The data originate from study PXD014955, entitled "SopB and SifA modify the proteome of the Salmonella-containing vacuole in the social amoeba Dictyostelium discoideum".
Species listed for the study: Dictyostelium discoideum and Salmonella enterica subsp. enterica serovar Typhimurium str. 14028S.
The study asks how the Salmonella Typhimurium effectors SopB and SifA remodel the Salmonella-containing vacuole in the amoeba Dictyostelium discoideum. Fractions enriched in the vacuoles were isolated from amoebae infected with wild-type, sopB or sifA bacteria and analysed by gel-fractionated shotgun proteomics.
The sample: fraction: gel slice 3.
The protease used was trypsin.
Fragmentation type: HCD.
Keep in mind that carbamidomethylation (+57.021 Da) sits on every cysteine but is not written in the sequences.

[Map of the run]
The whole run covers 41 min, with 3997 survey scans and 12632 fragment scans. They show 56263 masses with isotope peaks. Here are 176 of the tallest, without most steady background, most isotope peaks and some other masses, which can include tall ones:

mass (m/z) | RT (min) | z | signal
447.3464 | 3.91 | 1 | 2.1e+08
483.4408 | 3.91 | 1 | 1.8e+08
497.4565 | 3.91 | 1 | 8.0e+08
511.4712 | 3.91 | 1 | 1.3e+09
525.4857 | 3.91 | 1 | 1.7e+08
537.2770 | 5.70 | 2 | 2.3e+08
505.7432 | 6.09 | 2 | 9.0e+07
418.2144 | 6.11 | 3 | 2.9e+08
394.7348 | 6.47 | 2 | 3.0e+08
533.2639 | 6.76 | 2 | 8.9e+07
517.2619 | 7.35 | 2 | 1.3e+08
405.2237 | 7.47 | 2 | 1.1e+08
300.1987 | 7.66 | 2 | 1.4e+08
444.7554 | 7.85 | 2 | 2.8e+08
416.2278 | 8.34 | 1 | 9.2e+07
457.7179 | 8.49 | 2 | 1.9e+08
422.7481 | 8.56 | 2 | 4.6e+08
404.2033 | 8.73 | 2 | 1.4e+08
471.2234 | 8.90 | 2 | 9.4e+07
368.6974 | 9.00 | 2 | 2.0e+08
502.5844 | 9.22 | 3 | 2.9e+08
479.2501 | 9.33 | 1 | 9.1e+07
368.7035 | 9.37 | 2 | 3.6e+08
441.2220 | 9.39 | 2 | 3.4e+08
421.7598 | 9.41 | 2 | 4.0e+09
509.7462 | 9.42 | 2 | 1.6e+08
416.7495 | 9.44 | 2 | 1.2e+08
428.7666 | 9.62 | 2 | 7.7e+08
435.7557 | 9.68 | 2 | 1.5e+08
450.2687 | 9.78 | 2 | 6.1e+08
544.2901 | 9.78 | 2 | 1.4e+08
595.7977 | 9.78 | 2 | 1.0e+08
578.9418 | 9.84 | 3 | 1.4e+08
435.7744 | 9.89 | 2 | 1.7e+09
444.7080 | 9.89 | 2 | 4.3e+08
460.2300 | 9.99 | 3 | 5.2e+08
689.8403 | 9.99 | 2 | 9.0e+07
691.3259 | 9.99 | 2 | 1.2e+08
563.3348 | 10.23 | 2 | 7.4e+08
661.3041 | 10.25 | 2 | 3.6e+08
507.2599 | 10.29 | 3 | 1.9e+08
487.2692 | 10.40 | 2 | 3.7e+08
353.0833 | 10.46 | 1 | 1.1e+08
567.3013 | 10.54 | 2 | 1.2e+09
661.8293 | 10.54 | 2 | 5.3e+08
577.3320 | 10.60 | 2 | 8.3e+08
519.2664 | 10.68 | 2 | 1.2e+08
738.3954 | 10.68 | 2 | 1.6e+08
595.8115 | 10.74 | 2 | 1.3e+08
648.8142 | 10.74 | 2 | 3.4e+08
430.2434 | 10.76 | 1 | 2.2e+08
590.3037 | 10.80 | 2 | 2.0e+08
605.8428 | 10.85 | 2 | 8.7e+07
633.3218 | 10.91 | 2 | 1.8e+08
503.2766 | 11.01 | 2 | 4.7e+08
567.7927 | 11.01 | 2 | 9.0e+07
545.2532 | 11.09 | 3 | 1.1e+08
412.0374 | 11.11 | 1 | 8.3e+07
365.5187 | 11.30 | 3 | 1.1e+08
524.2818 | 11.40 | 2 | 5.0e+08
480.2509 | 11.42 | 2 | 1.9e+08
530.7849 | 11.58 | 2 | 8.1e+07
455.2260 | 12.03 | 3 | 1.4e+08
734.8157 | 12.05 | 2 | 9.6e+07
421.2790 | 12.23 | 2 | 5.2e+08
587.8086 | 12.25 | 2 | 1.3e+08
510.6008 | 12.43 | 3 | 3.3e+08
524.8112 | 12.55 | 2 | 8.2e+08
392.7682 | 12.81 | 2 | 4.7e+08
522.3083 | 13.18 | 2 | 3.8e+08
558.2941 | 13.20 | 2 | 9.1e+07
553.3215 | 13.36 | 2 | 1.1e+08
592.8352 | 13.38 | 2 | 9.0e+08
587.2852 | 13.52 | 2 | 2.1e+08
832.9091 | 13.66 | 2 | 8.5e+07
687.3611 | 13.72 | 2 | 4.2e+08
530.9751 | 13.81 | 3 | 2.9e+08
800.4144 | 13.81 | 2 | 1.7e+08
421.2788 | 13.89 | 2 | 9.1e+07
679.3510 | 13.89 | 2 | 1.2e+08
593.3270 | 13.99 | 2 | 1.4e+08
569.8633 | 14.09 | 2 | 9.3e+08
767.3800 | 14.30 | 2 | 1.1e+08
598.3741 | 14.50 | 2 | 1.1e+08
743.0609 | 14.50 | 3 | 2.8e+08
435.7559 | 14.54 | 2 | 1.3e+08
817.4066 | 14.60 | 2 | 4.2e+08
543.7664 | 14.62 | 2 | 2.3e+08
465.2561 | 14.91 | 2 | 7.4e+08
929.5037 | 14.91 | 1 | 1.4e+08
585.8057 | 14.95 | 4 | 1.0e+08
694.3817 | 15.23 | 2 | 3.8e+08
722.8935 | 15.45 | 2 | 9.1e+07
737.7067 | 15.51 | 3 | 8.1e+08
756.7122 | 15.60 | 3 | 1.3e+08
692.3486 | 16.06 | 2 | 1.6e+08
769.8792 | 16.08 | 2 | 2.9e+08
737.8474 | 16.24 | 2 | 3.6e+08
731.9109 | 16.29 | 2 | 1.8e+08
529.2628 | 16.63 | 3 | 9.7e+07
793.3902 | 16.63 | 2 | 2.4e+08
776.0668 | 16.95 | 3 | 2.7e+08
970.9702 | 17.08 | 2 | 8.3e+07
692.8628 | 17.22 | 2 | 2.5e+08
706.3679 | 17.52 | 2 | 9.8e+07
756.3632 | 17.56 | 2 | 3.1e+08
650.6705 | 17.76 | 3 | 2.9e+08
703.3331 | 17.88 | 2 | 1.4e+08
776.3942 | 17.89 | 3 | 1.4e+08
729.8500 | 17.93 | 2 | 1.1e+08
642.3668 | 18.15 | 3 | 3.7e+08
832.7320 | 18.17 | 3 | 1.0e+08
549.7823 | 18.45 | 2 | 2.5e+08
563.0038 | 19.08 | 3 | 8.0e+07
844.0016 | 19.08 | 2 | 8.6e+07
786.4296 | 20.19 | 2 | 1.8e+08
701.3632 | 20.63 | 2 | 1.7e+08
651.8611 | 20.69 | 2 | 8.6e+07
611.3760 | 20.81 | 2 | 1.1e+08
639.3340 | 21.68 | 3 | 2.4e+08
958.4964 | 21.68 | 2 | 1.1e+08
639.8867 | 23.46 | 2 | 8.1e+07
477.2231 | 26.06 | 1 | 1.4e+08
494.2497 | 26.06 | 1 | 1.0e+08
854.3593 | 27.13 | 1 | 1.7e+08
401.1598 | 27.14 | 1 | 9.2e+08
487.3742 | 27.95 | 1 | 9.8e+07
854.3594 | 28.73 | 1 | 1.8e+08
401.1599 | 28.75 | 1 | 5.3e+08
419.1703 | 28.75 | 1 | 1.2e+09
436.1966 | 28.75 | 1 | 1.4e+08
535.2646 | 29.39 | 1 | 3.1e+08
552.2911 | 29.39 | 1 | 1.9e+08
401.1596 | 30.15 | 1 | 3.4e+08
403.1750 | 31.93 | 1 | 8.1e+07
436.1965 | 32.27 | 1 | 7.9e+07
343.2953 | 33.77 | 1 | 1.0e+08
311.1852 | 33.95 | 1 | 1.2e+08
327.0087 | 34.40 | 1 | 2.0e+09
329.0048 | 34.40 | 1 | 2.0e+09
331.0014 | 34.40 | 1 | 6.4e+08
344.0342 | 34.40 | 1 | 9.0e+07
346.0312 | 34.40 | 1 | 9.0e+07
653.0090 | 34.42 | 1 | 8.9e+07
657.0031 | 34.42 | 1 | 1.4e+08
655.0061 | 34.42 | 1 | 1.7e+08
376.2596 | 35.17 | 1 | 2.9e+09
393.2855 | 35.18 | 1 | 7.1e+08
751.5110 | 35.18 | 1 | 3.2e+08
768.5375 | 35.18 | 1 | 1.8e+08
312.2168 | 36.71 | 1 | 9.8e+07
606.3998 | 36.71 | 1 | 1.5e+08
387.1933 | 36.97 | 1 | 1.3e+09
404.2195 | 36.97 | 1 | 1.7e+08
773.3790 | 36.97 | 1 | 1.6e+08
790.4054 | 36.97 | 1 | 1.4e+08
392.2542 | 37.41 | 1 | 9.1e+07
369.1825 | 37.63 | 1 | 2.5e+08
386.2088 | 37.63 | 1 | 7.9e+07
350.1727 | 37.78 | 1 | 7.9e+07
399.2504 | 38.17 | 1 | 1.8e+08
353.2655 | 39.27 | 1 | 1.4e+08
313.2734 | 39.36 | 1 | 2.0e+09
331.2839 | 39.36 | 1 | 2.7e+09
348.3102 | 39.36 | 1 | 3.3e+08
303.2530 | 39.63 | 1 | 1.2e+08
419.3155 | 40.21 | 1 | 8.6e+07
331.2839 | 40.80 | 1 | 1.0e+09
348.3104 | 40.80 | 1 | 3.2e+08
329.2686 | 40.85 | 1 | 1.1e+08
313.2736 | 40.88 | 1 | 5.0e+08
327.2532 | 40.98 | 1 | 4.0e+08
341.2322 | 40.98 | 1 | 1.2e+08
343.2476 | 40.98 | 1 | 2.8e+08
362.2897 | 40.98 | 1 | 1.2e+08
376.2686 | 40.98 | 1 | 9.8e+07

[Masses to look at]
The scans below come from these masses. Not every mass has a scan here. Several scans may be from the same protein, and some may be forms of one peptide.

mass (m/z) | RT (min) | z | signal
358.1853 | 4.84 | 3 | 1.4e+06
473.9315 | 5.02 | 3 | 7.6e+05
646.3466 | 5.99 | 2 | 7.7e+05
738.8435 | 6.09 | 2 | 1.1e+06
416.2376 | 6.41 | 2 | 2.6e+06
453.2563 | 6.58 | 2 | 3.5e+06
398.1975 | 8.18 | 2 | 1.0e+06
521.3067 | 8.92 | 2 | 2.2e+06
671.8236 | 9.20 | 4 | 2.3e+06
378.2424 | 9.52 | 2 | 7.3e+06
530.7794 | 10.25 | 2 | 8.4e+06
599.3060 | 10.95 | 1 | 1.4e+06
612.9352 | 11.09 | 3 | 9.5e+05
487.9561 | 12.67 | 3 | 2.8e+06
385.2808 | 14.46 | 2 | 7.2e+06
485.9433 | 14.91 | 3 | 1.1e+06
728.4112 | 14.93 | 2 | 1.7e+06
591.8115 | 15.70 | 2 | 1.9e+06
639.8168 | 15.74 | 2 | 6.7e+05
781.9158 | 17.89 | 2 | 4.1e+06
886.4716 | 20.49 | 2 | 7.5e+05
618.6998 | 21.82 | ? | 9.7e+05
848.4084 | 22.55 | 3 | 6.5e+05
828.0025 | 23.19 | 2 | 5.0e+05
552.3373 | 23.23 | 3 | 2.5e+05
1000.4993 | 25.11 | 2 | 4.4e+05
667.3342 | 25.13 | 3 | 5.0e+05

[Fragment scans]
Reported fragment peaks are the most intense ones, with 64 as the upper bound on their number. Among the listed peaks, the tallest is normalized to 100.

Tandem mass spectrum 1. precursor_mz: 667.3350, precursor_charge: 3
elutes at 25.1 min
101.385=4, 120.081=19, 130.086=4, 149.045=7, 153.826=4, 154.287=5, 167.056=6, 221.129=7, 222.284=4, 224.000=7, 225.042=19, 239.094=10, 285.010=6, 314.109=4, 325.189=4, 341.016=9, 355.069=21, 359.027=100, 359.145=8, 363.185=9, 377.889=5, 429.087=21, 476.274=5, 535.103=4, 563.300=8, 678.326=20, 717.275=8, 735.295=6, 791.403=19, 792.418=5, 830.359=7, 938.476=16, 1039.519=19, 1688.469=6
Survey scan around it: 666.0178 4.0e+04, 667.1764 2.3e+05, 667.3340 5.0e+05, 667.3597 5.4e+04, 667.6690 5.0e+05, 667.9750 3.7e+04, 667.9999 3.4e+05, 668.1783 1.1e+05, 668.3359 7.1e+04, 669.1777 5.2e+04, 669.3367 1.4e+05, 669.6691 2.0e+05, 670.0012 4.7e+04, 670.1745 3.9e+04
Sequences that fit:
1. TM(ox)DQATALLTFIDSISEK	90%
Explained peaks: imm(F) at 120.08; y1-NH3 at 130.09; y3 at 363.19; y4 at 476.27; y5 at 563.30; y6 at 678.33; b7-H2O at 717.28; b7 at 735.30; y7 at 791.40; b8-H2O at 830.36; y8 at 938.48; y9 at 1039.52

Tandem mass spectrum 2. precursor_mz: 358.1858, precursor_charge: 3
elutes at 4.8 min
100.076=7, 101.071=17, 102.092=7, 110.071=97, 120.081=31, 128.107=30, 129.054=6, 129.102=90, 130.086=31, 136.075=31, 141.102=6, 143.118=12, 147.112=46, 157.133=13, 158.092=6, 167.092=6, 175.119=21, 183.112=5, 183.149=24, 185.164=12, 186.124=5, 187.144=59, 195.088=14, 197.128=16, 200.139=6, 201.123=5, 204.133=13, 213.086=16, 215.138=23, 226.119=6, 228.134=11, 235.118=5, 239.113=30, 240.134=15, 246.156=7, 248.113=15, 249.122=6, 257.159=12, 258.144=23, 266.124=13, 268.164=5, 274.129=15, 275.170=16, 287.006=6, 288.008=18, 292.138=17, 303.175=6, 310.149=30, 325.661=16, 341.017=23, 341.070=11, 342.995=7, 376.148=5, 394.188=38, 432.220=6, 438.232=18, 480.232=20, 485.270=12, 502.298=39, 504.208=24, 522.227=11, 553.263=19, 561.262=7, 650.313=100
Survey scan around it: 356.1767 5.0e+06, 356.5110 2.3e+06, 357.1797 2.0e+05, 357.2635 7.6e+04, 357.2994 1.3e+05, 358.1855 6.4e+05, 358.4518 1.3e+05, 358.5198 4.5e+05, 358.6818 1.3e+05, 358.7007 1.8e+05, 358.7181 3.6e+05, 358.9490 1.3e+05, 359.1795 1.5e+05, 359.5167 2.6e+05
Sequences that fit:
1. IATHPDYQK	99%
Explained peaks: imm(Q) at 101.07; imm(H) at 110.07; y1-H2O at 129.10; y1-NH3 at 130.09; imm(Y) at 136.08; y1 at 147.11; a2 at 157.13; y2-H2O at 257.16; y2-NH3 at 258.14; b3-H2O at 268.16; y2 at 275.17; int ATH-H2O at 292.14; int ATH at 310.15; y5²⁺ at 325.66; int PDY at 376.15; y6²⁺ at 394.19; y3 at 438.23; y8²⁺ at 480.23; int PDYQ at 504.21; y4 at 553.26; y5 at 650.31

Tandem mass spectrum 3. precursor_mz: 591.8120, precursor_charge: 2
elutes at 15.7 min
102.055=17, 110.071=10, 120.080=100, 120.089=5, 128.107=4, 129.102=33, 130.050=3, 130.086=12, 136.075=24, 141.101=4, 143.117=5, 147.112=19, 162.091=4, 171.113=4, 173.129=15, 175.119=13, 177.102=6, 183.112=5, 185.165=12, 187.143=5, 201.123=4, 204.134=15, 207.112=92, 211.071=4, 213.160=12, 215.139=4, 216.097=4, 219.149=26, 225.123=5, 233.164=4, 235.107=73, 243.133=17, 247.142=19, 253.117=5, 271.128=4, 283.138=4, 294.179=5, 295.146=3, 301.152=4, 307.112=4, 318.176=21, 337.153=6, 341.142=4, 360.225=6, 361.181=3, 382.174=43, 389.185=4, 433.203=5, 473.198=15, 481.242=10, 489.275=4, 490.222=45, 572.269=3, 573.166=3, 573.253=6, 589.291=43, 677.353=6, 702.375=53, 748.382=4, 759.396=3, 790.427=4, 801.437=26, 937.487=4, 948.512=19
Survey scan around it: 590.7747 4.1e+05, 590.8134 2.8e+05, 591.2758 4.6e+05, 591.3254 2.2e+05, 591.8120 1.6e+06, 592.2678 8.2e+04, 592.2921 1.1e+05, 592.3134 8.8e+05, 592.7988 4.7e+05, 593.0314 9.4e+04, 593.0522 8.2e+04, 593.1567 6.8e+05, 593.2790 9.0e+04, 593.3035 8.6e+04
Sequences that fit:
1. SFFVIVGDNGK	99%
Explained peaks: imm(F) at 120.08; y1-H2O at 129.10; y1-NH3 at 130.09; y1 at 147.11; int VI-CO at 185.17; y2 at 204.13; a2 at 207.11; int VI at 213.16; int FV-CO at 219.15; b2 at 235.11; int FV at 247.14; y6²⁺ at 295.15; y3-NH3 at 301.15; y3 at 318.18; int FVI at 360.23; b3 at 382.17; y4 at 433.20; y5-NH3 at 473.20; b4 at 481.24; y5 at 490.22; y6-NH3 at 572.27; y6 at 589.29; y7 at 702.38; y8 at 801.44; y9 at 948.51

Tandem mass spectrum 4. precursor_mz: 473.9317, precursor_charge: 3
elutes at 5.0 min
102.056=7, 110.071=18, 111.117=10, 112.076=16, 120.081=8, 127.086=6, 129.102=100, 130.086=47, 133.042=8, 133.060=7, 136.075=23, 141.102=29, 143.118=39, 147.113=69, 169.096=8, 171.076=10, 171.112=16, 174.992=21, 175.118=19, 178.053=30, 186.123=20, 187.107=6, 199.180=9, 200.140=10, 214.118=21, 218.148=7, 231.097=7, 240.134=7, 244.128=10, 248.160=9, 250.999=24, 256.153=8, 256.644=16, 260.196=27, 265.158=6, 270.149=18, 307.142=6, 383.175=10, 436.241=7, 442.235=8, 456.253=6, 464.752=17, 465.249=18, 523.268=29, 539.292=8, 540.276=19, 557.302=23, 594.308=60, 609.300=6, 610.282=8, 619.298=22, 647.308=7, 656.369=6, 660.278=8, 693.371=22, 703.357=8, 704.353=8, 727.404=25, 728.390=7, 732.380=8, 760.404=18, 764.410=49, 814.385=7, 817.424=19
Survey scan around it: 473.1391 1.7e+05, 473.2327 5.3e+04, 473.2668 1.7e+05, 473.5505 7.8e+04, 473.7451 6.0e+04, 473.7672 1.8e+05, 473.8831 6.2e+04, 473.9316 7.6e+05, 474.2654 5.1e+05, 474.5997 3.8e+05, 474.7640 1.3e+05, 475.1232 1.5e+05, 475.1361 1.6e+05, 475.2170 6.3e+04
Sequences that fit:
1. KVNNTVAVASSTTK	99%
Explained peaks: y1-H2O at 129.10; y1-NH3 at 130.09; y1 at 147.11; y2 at 248.16; b5-H2O²⁺ at 270.15; y4 at 436.24; b4 at 456.25; y5 at 523.27; b5-H2O at 539.29; b5-NH3 at 540.28; b5 at 557.30; y6 at 594.31; b6 at 656.37; y7 at 693.37; b7 at 727.40; y8 at 764.41

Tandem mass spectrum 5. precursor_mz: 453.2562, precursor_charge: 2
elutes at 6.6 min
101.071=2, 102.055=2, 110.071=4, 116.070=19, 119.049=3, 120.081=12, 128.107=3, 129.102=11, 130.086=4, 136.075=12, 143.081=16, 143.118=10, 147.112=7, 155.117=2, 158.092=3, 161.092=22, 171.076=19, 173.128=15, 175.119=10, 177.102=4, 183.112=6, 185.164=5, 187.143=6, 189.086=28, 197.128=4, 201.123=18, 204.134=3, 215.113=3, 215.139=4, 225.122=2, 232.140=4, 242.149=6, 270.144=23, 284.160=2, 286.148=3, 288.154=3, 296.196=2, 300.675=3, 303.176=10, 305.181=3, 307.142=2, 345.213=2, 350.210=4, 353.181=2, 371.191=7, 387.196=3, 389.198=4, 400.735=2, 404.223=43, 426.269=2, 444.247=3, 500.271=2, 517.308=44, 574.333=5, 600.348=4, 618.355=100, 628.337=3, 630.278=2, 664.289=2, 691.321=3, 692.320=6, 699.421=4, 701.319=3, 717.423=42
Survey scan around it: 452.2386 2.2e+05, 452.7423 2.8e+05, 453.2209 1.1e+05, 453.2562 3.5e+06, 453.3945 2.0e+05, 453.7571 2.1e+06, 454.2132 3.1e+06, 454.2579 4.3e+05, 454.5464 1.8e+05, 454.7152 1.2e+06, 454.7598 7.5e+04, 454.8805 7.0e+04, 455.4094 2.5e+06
Sequences that fit:
1. STVTLTAGR	99%
Explained peaks: y1-NH3 at 158.09; a2 at 161.09; b2-H2O at 171.08; int TV-CO at 173.13; y1 at 175.12; int TV-H2O at 183.11; int TL-CO at 187.14; b2 at 189.09; int TL-H2O at 197.13; int TV at 201.12; y2-NH3 at 215.11; int TL at 215.14; y2 at 232.14; b3-H2O at 270.14; y3-NH3 at 286.15; b3 at 288.15; y6-H2O²⁺ at 300.68; y3 at 303.18; y7-H2O²⁺ at 350.21; b4-H2O at 371.19; y4-NH3 at 387.20; b4 at 389.20; y8-H2O²⁺ at 400.74; y4 at 404.22; precursor-H2O²⁺ at 444.25; y5 at 517.31; y6-H2O at 600.35; y6 at 618.36; y7 at 717.42

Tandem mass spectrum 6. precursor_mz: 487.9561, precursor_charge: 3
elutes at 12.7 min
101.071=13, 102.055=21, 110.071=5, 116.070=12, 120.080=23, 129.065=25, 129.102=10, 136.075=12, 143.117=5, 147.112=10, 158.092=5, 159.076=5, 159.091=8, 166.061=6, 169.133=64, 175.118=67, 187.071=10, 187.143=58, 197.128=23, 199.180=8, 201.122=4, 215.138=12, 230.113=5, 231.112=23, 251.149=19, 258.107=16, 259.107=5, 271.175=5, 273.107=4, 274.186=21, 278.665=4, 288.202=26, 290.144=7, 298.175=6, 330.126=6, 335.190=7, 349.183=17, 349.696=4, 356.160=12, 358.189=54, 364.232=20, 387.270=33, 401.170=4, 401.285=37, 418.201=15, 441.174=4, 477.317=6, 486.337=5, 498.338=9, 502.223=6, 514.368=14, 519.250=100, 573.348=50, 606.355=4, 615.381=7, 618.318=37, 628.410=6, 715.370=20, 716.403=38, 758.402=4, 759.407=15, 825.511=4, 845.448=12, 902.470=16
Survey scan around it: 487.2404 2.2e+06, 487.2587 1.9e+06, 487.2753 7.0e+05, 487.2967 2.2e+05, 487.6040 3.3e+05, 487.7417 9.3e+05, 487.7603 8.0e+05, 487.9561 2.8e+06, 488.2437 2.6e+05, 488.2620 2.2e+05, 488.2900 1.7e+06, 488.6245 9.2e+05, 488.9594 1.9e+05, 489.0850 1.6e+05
Sequences that fit:
1. IHIIENNNIILR	99%
Explained peaks: imm(E) at 102.06; imm(H) at 110.07; y1-NH3 at 158.09; y1 at 175.12; b2 at 251.15; y2-NH3 at 271.18; y2 at 288.20; b3 at 364.23; y3 at 401.29; b4 at 477.32; y4 at 514.37; b5 at 606.36; y5 at 628.41

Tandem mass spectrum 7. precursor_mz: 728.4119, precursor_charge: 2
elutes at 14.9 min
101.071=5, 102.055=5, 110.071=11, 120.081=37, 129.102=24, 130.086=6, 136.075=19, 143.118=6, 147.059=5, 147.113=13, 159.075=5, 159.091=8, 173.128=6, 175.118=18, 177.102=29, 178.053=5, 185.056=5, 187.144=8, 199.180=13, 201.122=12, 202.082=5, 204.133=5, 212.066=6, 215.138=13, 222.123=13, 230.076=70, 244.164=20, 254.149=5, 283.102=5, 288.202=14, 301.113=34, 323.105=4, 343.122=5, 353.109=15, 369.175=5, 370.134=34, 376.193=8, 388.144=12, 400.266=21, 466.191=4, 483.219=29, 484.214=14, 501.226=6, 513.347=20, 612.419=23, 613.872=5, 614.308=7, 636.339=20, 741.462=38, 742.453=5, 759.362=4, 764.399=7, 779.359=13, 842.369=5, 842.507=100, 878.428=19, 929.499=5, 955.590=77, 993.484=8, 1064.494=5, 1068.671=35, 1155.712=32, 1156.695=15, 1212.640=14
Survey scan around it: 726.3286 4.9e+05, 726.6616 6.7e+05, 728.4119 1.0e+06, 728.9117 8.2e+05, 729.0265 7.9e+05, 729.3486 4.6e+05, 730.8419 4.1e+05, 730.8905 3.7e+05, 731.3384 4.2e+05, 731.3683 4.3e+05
Sequences that fit:
1. DNASLLTEVIRPK	99%
Explained peaks: imm(E) at 102.06; y1-H2O at 129.10; y1-NH3 at 130.09; y1 at 147.11; int AS at 159.08; int SL-CO at 173.13; int LT-CO at 187.14; int SL at 201.12; a2 at 202.08; b2-H2O at 212.07; int LT at 215.14; b2 at 230.08; y2 at 244.16; b3-H2O at 283.10; b3 at 301.11; b4-H2O at 370.13; b4 at 388.14; y3 at 400.27; b5-H2O at 483.22; b5 at 501.23; y4 at 513.35; y5 at 612.42; y11²⁺ at 613.87; b6 at 614.31; y6 at 741.46; y7 at 842.51; y8 at 955.59; y9 at 1068.67; y10 at 1155.71; b11 at 1212.64

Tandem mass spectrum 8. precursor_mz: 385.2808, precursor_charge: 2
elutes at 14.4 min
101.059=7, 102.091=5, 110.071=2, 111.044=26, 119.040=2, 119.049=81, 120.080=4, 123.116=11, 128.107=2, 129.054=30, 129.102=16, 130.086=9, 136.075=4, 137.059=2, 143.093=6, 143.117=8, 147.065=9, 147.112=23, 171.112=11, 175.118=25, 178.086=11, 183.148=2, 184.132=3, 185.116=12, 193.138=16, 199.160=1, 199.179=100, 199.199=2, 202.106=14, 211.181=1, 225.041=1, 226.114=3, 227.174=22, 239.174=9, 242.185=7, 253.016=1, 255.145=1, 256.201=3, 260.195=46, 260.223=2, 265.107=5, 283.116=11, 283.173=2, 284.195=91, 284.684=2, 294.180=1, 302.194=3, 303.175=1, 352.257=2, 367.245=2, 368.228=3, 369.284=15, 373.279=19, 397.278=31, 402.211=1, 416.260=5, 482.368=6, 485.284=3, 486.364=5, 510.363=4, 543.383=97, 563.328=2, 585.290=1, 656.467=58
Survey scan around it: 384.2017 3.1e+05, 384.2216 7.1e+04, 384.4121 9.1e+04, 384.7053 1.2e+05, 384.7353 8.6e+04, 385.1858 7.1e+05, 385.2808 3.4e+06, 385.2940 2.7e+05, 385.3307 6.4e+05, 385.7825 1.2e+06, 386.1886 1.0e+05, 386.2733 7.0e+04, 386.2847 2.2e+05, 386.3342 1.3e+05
Sequences that fit:
1. ILGIIIK	90%
Explained peaks: y1-H2O at 129.10; y1-NH3 at 130.09; int LG-CO at 143.12; y1 at 147.11; int LG at 171.11; a2 at 199.18; b2 at 227.17; y2-H2O at 242.19; a3 at 256.20; y2 at 260.20; b3 at 284.20; a4 at 369.28; y3 at 373.28; b4 at 397.28; a5 at 482.37; y4 at 486.36; b5 at 510.36; y5 at 543.38; y6 at 656.47

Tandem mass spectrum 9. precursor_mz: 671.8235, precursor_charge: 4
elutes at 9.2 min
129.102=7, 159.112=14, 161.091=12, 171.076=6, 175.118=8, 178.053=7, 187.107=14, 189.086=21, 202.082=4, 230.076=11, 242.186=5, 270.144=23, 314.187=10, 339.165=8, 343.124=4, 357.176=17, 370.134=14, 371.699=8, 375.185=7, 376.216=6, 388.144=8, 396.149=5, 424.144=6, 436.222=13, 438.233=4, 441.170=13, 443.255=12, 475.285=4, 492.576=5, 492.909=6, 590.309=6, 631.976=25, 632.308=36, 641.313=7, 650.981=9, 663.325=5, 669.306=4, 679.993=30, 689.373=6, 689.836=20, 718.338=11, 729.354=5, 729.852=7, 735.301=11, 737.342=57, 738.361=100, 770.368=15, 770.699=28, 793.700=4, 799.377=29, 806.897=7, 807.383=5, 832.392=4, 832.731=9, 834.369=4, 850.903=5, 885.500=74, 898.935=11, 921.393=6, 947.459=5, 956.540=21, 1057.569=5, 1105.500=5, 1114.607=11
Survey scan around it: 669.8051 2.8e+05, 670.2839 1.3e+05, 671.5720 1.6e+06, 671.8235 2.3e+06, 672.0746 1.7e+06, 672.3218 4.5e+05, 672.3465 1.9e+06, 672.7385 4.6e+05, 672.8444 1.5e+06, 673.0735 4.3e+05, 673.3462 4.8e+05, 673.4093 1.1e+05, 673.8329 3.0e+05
Sequences that fit:
1. TSVSVGDSGPPSHPPPTPDEDRAPQR as its M+1 isotope	99%
Explained peaks: int SV-CO at 159.11; a2 at 161.09; b2-H2O at 171.08; y1 at 175.12; int SV at 187.11; b2 at 189.09; b3-H2O at 270.14; y5²⁺ at 314.19; int SGPP at 339.17; b4-H2O at 357.18; y6²⁺ at 371.70; b4 at 375.19; y7²⁺ at 436.22; y13³⁺ at 492.58; y13³⁺ 13C at 492.91; y17³⁺ at 631.98; y11-H2O²⁺ at 632.31; y11²⁺ at 641.31; y18³⁺ at 650.98; y19³⁺ at 679.99; y12²⁺ at 689.84; y20³⁺ at 718.34; y13-H2O²⁺ at 729.35; y13-NH3²⁺ at 729.85; y21³⁺ at 737.34; y13²⁺ at 738.36; y22³⁺ at 770.37; y22³⁺ 13C at 770.70; y23³⁺ at 799.38; y14²⁺ at 806.90; y24³⁺ at 832.39; y24³⁺ 13C at 832.73; y16²⁺ at 898.94; y17²⁺ at 947.46; y21²⁺ at 1105.50

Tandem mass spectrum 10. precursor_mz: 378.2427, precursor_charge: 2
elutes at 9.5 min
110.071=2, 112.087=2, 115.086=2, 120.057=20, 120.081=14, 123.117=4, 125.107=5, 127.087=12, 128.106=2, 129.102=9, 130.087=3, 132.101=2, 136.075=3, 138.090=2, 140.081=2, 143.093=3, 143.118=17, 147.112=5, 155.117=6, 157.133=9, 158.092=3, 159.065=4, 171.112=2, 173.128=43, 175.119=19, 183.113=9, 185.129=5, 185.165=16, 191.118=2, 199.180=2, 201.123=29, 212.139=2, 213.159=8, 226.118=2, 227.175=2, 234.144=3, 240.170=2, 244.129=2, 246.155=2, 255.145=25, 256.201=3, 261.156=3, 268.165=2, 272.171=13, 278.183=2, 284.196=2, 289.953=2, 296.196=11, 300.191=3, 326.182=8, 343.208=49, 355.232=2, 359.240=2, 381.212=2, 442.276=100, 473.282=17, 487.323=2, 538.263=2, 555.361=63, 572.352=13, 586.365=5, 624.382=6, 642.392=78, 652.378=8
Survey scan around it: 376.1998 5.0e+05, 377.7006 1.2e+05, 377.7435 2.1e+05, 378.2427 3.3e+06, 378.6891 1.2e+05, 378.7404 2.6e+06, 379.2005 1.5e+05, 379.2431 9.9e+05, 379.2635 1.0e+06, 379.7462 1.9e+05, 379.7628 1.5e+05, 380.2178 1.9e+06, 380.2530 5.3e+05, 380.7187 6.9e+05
Sequences that fit:
1. LSIVAPR	98%
Explained peaks: imm(R-NH3) at 112.09; int VA-CO at 143.12; y1-NH3 at 158.09; int VA at 171.11; a2 at 173.13; y1 at 175.12; b2-H2O at 183.11; int IV-CO at 185.17; b2 at 201.12; int IV at 213.16; y2-NH3 at 255.15; int VAP at 268.17; y2 at 272.17; y5²⁺ at 278.18; int IVA at 284.20; b3-H2O at 296.20; int SIV at 300.19; y3-NH3 at 326.18; y3 at 343.21; y4 at 442.28; y5 at 555.36; y6-H2O at 624.38; y6 at 642.39

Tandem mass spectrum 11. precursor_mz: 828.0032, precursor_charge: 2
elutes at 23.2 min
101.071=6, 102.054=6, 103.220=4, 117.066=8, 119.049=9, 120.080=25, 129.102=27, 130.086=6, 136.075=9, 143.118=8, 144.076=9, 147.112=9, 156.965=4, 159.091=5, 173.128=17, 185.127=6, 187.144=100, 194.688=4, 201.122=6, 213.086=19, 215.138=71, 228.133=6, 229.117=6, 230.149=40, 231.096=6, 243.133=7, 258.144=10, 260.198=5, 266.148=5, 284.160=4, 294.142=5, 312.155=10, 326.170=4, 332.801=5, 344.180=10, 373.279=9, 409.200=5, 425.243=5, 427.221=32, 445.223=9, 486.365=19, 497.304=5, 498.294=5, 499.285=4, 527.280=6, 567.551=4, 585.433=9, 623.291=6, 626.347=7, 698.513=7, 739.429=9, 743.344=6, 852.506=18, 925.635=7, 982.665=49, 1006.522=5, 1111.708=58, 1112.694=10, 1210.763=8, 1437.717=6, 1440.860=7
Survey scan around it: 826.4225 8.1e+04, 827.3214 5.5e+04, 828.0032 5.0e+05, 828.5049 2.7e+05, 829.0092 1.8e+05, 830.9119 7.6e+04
Sequences that fit:
1. TIETVEGGGLIVLLLK	99%
Explained peaks: imm(E) at 102.05; y1-H2O at 129.10; y1-NH3 at 130.09; y1 at 147.11; int TV-CO at 173.13; a2 at 187.14; int TV at 201.12; int ET-H2O at 213.09; b2 at 215.14; int GGL at 228.13; int VE at 229.12; int ET at 231.10; int IE at 243.13; y2 at 260.20; b3-H2O at 326.17; b3 at 344.18; y3 at 373.28; b4-H2O at 427.22; b4 at 445.22; y4 at 486.37; y5 at 585.43; y6 at 698.51; y9 at 925.64; y10 at 982.67; y11 at 1111.71; y12 at 1210.76; y14 at 1440.86

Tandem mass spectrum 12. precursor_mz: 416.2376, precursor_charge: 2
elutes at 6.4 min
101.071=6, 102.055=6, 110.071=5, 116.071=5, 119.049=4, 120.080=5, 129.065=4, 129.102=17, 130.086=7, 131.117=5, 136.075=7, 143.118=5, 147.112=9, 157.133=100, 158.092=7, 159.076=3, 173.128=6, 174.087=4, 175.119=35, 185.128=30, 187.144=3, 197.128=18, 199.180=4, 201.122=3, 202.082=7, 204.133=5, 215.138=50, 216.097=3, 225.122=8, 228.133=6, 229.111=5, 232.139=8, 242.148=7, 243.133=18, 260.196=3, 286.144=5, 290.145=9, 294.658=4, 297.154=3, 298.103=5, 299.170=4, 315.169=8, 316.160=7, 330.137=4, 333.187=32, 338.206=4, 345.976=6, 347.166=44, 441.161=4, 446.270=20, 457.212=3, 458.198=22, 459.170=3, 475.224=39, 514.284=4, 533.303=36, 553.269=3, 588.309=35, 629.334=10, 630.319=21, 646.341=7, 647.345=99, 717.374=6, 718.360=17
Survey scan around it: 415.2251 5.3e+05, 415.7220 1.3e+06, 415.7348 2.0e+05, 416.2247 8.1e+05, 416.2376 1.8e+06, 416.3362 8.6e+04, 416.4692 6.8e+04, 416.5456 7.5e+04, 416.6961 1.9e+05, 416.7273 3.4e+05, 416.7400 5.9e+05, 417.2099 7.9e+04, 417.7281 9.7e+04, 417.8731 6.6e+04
Sequences that fit:
1. ALNSITGR	99%
Explained peaks: a2 at 157.13; y1-NH3 at 158.09; int TG at 159.08; int SI-CO at 173.13; int NS-CO at 174.09; y1 at 175.12; b2 at 185.13; int IT-CO at 187.14; int IT-H2O at 197.13; int SI at 201.12; int NS at 202.08; int IT at 215.14; int LN at 228.13; y2 at 232.14; b3 at 299.17; y6-H2O²⁺ at 315.17; y3-NH3 at 316.16; y3 at 333.19; y4 at 446.27; y5 at 533.30; y6-H2O at 629.33; y6-NH3 at 630.32; y6 at 647.35

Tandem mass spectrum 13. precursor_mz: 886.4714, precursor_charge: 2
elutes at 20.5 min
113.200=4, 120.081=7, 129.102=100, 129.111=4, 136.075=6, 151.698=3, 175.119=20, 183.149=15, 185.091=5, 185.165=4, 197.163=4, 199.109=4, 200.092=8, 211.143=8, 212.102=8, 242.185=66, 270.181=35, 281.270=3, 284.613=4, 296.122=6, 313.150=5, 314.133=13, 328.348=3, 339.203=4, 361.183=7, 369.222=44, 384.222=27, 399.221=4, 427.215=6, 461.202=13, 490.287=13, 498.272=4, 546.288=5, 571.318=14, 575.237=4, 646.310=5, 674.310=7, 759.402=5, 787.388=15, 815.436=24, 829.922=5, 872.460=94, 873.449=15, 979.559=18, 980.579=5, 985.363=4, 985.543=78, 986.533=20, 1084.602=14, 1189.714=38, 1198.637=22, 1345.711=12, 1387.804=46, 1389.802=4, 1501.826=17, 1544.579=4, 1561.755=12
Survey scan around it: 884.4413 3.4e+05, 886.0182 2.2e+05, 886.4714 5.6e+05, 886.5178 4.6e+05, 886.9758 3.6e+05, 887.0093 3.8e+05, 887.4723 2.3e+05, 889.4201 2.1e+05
Sequences that fit:
1. LPSEFNVIGPFPIGER	99%
Explained peaks: imm(F) at 120.08; imm(R) at 129.11; y1 at 175.12; a2 at 183.15; b2 at 211.14; a3 at 270.18; int PSE-H2O at 296.12; int PSE at 314.13; y3 at 361.18; int NVIG at 384.22; a4 at 399.22; b4 at 427.22; int PSEF at 461.20; y5 at 571.32; int PSEFNV at 674.31; a7 at 759.40; b7 at 787.39; y7 at 815.44; y15²⁺ at 829.92; y8 at 872.46; y9 at 985.54; y10 at 1084.60; y11 at 1198.64; y12 at 1345.71

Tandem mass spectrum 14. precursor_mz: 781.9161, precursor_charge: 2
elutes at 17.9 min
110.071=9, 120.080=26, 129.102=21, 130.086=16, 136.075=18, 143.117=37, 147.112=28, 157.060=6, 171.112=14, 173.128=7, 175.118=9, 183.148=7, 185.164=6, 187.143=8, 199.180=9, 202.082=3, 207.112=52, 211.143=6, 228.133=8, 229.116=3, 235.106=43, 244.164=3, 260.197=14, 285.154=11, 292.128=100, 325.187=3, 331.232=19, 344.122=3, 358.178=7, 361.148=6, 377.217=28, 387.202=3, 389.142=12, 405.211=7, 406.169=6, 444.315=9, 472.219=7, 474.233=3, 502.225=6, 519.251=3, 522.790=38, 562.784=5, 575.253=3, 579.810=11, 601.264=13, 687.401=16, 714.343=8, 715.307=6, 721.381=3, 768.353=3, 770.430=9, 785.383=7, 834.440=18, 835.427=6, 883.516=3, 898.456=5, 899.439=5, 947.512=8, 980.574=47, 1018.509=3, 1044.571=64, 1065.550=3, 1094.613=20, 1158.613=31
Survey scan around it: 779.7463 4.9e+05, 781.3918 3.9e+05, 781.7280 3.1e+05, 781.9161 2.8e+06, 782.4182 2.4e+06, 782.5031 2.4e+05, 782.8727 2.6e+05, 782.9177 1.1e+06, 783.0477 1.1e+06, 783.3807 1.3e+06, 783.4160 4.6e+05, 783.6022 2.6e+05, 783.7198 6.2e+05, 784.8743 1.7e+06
Sequences that fit:
1. SFGINPLM(ox)NEIALK	99%
Explained peaks: imm(F) at 120.08; y1-H2O at 129.10; y1-NH3 at 130.09; int GI-CO at 143.12; y1 at 147.11; int GI at 171.11; int PL-CO at 183.15; a2 at 207.11; int PL at 211.14; int IN at 228.13; b2 at 235.11; y2 at 260.20; int GIN at 285.15; b3 at 292.13; int INP at 325.19; y3 at 331.23; int PLM(ox) at 358.18; a4 at 377.22; b4-H2O at 387.20; b4 at 405.21; y4 at 444.32; int NPLM(ox) at 472.22; b5-NH3 at 502.23; b5 at 519.25; y9²⁺ at 522.79; y10²⁺ at 579.81; int PLM(ox)NE at 601.26; y6 at 687.40; int PLM(ox)NEI at 714.34; y7 at 834.44; y8-CH4SO at 883.52; y8 at 947.51; y9-CH4SO at 980.57; y9 at 1044.57; y10-CH4SO at 1094.61; y10 at 1158.61

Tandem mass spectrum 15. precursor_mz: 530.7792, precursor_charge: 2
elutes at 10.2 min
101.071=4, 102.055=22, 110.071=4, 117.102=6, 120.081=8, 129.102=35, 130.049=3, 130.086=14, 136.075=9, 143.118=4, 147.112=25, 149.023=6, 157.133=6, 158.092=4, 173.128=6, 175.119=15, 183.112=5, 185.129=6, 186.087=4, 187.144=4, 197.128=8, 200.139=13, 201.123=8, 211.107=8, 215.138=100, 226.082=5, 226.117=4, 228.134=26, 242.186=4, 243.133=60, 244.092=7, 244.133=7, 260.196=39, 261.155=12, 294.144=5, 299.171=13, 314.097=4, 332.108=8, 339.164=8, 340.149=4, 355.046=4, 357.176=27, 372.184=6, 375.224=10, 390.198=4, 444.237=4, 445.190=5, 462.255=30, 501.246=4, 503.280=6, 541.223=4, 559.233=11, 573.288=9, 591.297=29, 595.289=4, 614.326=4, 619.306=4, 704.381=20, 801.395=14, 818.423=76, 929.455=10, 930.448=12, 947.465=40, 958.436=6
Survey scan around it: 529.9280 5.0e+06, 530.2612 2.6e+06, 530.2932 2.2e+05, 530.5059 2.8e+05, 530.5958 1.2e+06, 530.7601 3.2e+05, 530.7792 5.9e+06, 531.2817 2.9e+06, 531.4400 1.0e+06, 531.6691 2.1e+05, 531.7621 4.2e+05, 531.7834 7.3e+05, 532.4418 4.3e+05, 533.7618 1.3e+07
Sequences that fit:
1. IENLESDLK	99%
Explained peaks: imm(E) at 102.06; y1-H2O at 129.10; y1-NH3 at 130.09; y1 at 147.11; int NL-CO at 200.14; a2 at 215.14; int EN-H2O at 226.08; int NL at 228.13; y2-H2O at 242.19; b2 at 243.13; int EN at 244.09; y2 at 260.20; int ESD-H2O at 314.10; int ESD at 332.11; b3-H2O at 339.16; b3-NH3 at 340.15; b3 at 357.18; y3 at 375.22; int LESD at 445.19; y4 at 462.26; y5-H2O at 573.29; y5 at 591.30; y6 at 704.38; y7-NH3 at 801.40; y7 at 818.42; y8-H2O at 929.46; y8-NH3 at 930.45; y8 at 947.47

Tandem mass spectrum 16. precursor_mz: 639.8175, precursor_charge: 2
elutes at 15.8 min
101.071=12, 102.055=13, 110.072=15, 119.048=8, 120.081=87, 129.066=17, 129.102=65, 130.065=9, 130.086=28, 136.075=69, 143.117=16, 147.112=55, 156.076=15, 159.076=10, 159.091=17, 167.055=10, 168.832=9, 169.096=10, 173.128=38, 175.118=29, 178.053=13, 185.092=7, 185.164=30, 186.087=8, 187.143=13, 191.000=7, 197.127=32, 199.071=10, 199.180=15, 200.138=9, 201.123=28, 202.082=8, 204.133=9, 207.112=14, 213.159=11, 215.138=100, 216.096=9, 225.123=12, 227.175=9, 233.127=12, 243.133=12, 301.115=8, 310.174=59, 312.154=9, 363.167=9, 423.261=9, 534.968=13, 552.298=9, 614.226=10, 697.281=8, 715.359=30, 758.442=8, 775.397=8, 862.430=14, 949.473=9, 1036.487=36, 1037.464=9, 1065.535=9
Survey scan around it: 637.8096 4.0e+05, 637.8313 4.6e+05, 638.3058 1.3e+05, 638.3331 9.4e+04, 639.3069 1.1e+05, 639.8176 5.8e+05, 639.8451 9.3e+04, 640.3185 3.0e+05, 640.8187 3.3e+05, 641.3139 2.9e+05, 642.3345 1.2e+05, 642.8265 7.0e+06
Sequences that fit:
1. ELSSFYEIYK	99%
Explained peaks: a1 at 102.06; imm(F) at 120.08; y1-H2O at 129.10; y1-NH3 at 130.09; imm(Y) at 136.08; y1 at 147.11; int LS-CO at 173.13; int LS at 201.12; a2 at 215.14; b2-H2O at 225.12; b2 at 243.13; y2 at 310.17; b3-H2O at 312.15; y3 at 423.26; y4 at 552.30; y5 at 715.36; y6 at 862.43; y7 at 949.47; y8 at 1036.49

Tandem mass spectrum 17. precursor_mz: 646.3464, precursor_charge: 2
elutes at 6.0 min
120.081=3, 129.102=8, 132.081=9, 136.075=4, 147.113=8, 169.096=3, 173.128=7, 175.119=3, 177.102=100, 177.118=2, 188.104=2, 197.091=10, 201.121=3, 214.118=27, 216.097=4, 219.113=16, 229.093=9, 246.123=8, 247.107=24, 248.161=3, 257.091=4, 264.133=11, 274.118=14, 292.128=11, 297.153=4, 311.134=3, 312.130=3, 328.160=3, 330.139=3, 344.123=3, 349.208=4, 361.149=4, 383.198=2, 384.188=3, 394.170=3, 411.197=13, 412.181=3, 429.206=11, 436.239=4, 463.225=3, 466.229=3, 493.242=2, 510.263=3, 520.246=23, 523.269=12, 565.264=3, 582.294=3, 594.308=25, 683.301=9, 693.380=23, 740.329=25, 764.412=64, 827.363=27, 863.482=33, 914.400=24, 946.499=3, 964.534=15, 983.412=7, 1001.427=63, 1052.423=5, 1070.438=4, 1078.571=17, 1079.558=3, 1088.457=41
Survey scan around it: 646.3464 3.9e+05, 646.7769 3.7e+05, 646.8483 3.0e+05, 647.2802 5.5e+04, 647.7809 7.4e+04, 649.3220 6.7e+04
Compared with scan 4, this peptide measures about 128.10 Da lighter. The peaks in common include scan 4's y1, y2, y4, y5, y6, y7 and y8. Moved by the same mass: scan 4's b4 to 328.16 (b3 here), b5 to 429.21 (b4 here).
Sequences that fit:
1. VNNTVAVASSTTK	99%
Explained peaks: y1-H2O at 129.10; y1 at 147.11; b2-NH3 at 197.09; b2 at 214.12; y2 at 248.16; b3-NH3 at 311.13; int NNT-H2O at 312.13; b3 at 328.16; int NNT at 330.14; y3 at 349.21; b4-H2O at 411.20; b4-NH3 at 412.18; b4 at 429.21; y4 at 436.24; b5-H2O at 510.26; y5 at 523.27; b6-NH3 at 582.29; y6 at 594.31; y7 at 693.38; y8 at 764.41; y9 at 863.48; y10 at 964.53; y11 at 1078.57

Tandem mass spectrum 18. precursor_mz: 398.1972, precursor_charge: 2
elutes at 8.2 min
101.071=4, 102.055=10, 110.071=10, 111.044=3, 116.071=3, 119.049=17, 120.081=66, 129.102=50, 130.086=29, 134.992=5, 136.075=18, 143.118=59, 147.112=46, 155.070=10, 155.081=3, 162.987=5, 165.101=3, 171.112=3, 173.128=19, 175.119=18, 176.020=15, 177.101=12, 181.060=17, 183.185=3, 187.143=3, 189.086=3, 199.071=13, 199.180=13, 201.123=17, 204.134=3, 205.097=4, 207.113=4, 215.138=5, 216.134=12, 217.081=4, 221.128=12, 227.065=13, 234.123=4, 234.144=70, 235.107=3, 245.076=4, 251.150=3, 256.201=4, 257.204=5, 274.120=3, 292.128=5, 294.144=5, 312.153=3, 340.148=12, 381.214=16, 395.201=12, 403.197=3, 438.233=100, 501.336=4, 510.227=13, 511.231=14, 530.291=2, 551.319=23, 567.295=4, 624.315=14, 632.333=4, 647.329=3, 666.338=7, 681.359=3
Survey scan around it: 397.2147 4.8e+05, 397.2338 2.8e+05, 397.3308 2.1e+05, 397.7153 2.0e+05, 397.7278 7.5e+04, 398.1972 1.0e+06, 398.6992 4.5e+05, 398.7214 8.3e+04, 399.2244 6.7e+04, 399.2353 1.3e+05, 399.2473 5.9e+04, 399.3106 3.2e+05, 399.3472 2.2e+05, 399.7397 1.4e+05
Sequences that fit:
1. EDLGFSK	99%
Explained peaks: a1 at 102.06; imm(F) at 120.08; y1-H2O at 129.10; y1-NH3 at 130.09; int LG-CO at 143.12; y1 at 147.11; int LG at 171.11; int GF-CO at 177.10; int GF at 205.10; int FS-CO at 207.11; y2-H2O at 216.13; a2 at 217.08; b2-H2O at 227.07; y2 at 234.14; int FS at 235.11; b2 at 245.08; int GFS-H2O at 274.12; int GFS at 292.13; b3-H2O at 340.15; y3 at 381.21; y4 at 438.23; y5 at 551.32; y6 at 666.34

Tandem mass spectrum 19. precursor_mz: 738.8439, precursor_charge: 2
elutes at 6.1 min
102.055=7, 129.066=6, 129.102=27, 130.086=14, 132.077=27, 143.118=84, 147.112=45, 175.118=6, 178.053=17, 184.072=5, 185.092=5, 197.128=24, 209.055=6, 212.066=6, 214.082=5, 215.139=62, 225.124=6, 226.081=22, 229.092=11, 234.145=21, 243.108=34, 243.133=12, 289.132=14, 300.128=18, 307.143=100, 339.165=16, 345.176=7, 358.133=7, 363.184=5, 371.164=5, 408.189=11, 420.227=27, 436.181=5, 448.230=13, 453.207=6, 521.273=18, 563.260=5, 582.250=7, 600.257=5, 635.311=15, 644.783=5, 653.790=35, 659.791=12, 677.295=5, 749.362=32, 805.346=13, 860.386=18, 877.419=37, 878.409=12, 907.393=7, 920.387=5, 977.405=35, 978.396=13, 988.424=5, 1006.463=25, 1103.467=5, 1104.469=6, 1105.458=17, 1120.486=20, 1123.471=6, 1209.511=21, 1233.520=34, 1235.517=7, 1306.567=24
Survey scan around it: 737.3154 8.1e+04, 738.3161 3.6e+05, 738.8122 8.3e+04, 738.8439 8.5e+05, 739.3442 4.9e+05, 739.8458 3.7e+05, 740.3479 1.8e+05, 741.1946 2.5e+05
Sequences that fit:
1. ELNNEQNNTICK	99%
Explained peaks: a1 at 102.06; y1-H2O at 129.10; y1-NH3 at 130.09; y1 at 147.11; a2 at 215.14; b2-H2O at 225.12; int NN at 229.09; int QN at 243.11; b2 at 243.13; y2-H2O at 289.13; y2 at 307.14; b3-H2O at 339.17; int NNE at 358.13; y3 at 420.23; b4-H2O at 453.21; y4 at 521.27; b5-H2O at 582.25; b5 at 600.26; y5 at 635.31; y6 at 749.36; y7-NH3 at 860.39; y7 at 877.42; y8 at 1006.46; y9-NH3 at 1103.47; y9-NH3 13C at 1104.47; y9 at 1120.49

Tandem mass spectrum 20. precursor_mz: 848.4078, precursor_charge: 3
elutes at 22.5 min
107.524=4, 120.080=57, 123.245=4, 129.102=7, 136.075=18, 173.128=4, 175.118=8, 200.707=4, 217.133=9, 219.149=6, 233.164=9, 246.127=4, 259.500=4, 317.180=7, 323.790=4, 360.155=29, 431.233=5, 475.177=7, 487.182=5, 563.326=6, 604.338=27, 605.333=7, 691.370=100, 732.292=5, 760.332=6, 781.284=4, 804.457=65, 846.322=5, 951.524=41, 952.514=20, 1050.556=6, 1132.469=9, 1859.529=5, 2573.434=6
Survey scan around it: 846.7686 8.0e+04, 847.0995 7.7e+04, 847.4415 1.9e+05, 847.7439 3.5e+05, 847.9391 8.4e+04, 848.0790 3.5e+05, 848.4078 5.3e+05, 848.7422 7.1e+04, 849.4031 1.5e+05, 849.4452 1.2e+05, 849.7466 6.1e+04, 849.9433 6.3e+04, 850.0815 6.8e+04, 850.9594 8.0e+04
Sequences that fit:
1. SSGIDSVNQEDPFDVFISTTNIR as its M+2 isotope	90%
Explained peaks: imm(F) at 120.08; y1 at 175.12; int DPF at 360.16; int DPFD at 475.18; y5 at 604.34; y6 at 691.37; y7 at 804.46; y8 at 951.52; b11 at 1132.47

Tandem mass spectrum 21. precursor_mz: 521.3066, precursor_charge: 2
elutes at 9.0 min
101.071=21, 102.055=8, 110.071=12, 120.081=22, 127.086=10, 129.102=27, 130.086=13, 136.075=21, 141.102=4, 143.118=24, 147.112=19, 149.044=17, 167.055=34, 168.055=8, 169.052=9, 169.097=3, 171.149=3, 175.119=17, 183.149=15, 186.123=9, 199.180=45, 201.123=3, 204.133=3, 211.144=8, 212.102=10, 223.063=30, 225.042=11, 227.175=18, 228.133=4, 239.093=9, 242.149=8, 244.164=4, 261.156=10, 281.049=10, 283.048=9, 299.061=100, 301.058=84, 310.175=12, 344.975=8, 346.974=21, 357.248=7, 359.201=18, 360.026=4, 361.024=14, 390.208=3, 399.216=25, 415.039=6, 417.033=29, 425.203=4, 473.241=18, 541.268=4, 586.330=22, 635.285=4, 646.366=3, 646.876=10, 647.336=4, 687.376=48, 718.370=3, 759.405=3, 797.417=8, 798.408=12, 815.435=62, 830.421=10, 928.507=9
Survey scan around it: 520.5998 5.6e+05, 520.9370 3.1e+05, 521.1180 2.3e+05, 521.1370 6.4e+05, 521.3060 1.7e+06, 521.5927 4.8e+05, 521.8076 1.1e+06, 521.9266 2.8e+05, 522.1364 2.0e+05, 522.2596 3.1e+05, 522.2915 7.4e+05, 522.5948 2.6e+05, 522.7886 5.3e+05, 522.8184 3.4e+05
Sequences that fit:
1. ILQTINPSR	99%
Explained peaks: imm(Q) at 101.07; y1 at 175.12; a2 at 199.18; b2 at 227.18; y3 at 359.20; y7-H2O²⁺ at 399.22; y4 at 473.24; y5 at 586.33; y6 at 687.38; y7-H2O at 797.42; y7-NH3 at 798.41; y7 at 815.44; y8 at 928.51

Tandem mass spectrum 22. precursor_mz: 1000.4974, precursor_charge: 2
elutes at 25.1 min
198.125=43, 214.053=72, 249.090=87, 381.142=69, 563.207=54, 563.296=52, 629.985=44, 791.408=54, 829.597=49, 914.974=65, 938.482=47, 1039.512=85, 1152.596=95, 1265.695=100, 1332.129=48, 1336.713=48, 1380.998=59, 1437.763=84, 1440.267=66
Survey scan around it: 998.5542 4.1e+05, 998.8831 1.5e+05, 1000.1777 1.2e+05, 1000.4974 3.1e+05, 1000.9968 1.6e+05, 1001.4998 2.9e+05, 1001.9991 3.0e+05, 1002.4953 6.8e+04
Same neutral mass as scan 1, at another charge and at about the same time. Recurring here: that scan's y5, y7, y8 and y9.
Sequences that fit:
1. TM(ox)DQATALLTFIDSISEK	99%
Explained peaks: b2 at 249.09; b5 at 563.21; y5 at 563.30; y7 at 791.41; y8 at 938.48; y9 at 1039.51; y10 at 1152.60; y11 at 1265.70; y12 at 1336.71; y13 at 1437.76

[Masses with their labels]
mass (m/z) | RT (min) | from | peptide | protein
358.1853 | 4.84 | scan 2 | IATHPDYQK | nat10
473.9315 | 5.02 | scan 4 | KVNNTVAVASSTTK | nat10
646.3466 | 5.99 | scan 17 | VNNTVAVASSTTK | nat10
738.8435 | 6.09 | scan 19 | ELNNEQNNTICK | nat10
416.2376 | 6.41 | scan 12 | ALNSITGR | nat10
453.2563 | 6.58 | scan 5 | STVTLTAGR | nat10
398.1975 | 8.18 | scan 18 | EDLGFSK | nat10
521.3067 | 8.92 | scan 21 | ILQTINPSR | Peptidase S9 prolyl oligopeptidase catalytic domain-containing protein (Q54QE3)
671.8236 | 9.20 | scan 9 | TSVSVGDSGPPSHPPPTPDEDRAPQR as its M+1 isotope | Calponin-homology (CH) domain-containing protein (Q54Q34)
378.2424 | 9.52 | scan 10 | LSIVAPR | nat10
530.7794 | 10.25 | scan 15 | IENLESDLK | Calponin-homology (CH) domain-containing protein (Q54Q34)
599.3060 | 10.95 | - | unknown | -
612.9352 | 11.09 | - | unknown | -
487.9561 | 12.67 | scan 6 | IHIIENNNIILR | Calponin-homology (CH) domain-containing protein (Q54Q34)
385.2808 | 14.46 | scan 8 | ILGIIIK | Calponin-homology (CH) domain-containing protein (Q54Q34)
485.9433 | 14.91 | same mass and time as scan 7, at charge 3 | DNASLLTEVIRPK | nat10
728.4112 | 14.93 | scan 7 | DNASLLTEVIRPK | nat10
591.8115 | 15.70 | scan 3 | SFFVIVGDNGK | nat10
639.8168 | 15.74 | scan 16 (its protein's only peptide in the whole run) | ELSSFYEIYK | cbfA (rests on one peptide)
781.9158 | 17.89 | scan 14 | SFGINPLM(ox)NEIALK | Calponin-homology (CH) domain-containing protein (Q54Q34)
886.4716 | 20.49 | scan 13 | LPSEFNVIGPFPIGER | Peptidase S9 prolyl oligopeptidase catalytic domain-containing protein (Q54QE3)
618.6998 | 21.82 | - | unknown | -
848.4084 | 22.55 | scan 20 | SSGIDSVNQEDPFDVFISTTNIR as its M+2 isotope | nat10
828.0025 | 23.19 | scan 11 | TIETVEGGGLIVLLLK | nat10
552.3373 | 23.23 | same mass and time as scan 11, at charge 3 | TIETVEGGGLIVLLLK | nat10
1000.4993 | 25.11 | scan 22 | TM(ox)DQATALLTFIDSISEK | nat10
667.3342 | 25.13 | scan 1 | TM(ox)DQATALLTFIDSISEK | nat10

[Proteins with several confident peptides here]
- Scans 1, 2, 3, 4, 5, 7, 10, 11, 12, 17, 18, 19, 20 and 22: 13 peptides of RNA cytidine acetyltransferase (nat10, Q55EJ3). These scans cover residues 24-34, 61-67, 81-103, 137-152, 254-271, 275-283, 442-449, 621-629, 681-693, 756-767, 806-819 and 935-941 of its 1057 residues.
- Scans 6, 8, 9, 14 and 15: 5 peptides of Calponin-homology (CH) domain-containing protein (DDB_G0284113, Q54Q34). These scans cover residues 88-127, 167-175, 203-214 and 242-248 of its 977 residues.
- Scans 13 and 21: 2 peptides of Peptidase S9 prolyl oligopeptidase catalytic domain-containing protein (DDB_G0283989, Q54QE3). These scans cover residues 21-36 and 612-620 of its 897 residues.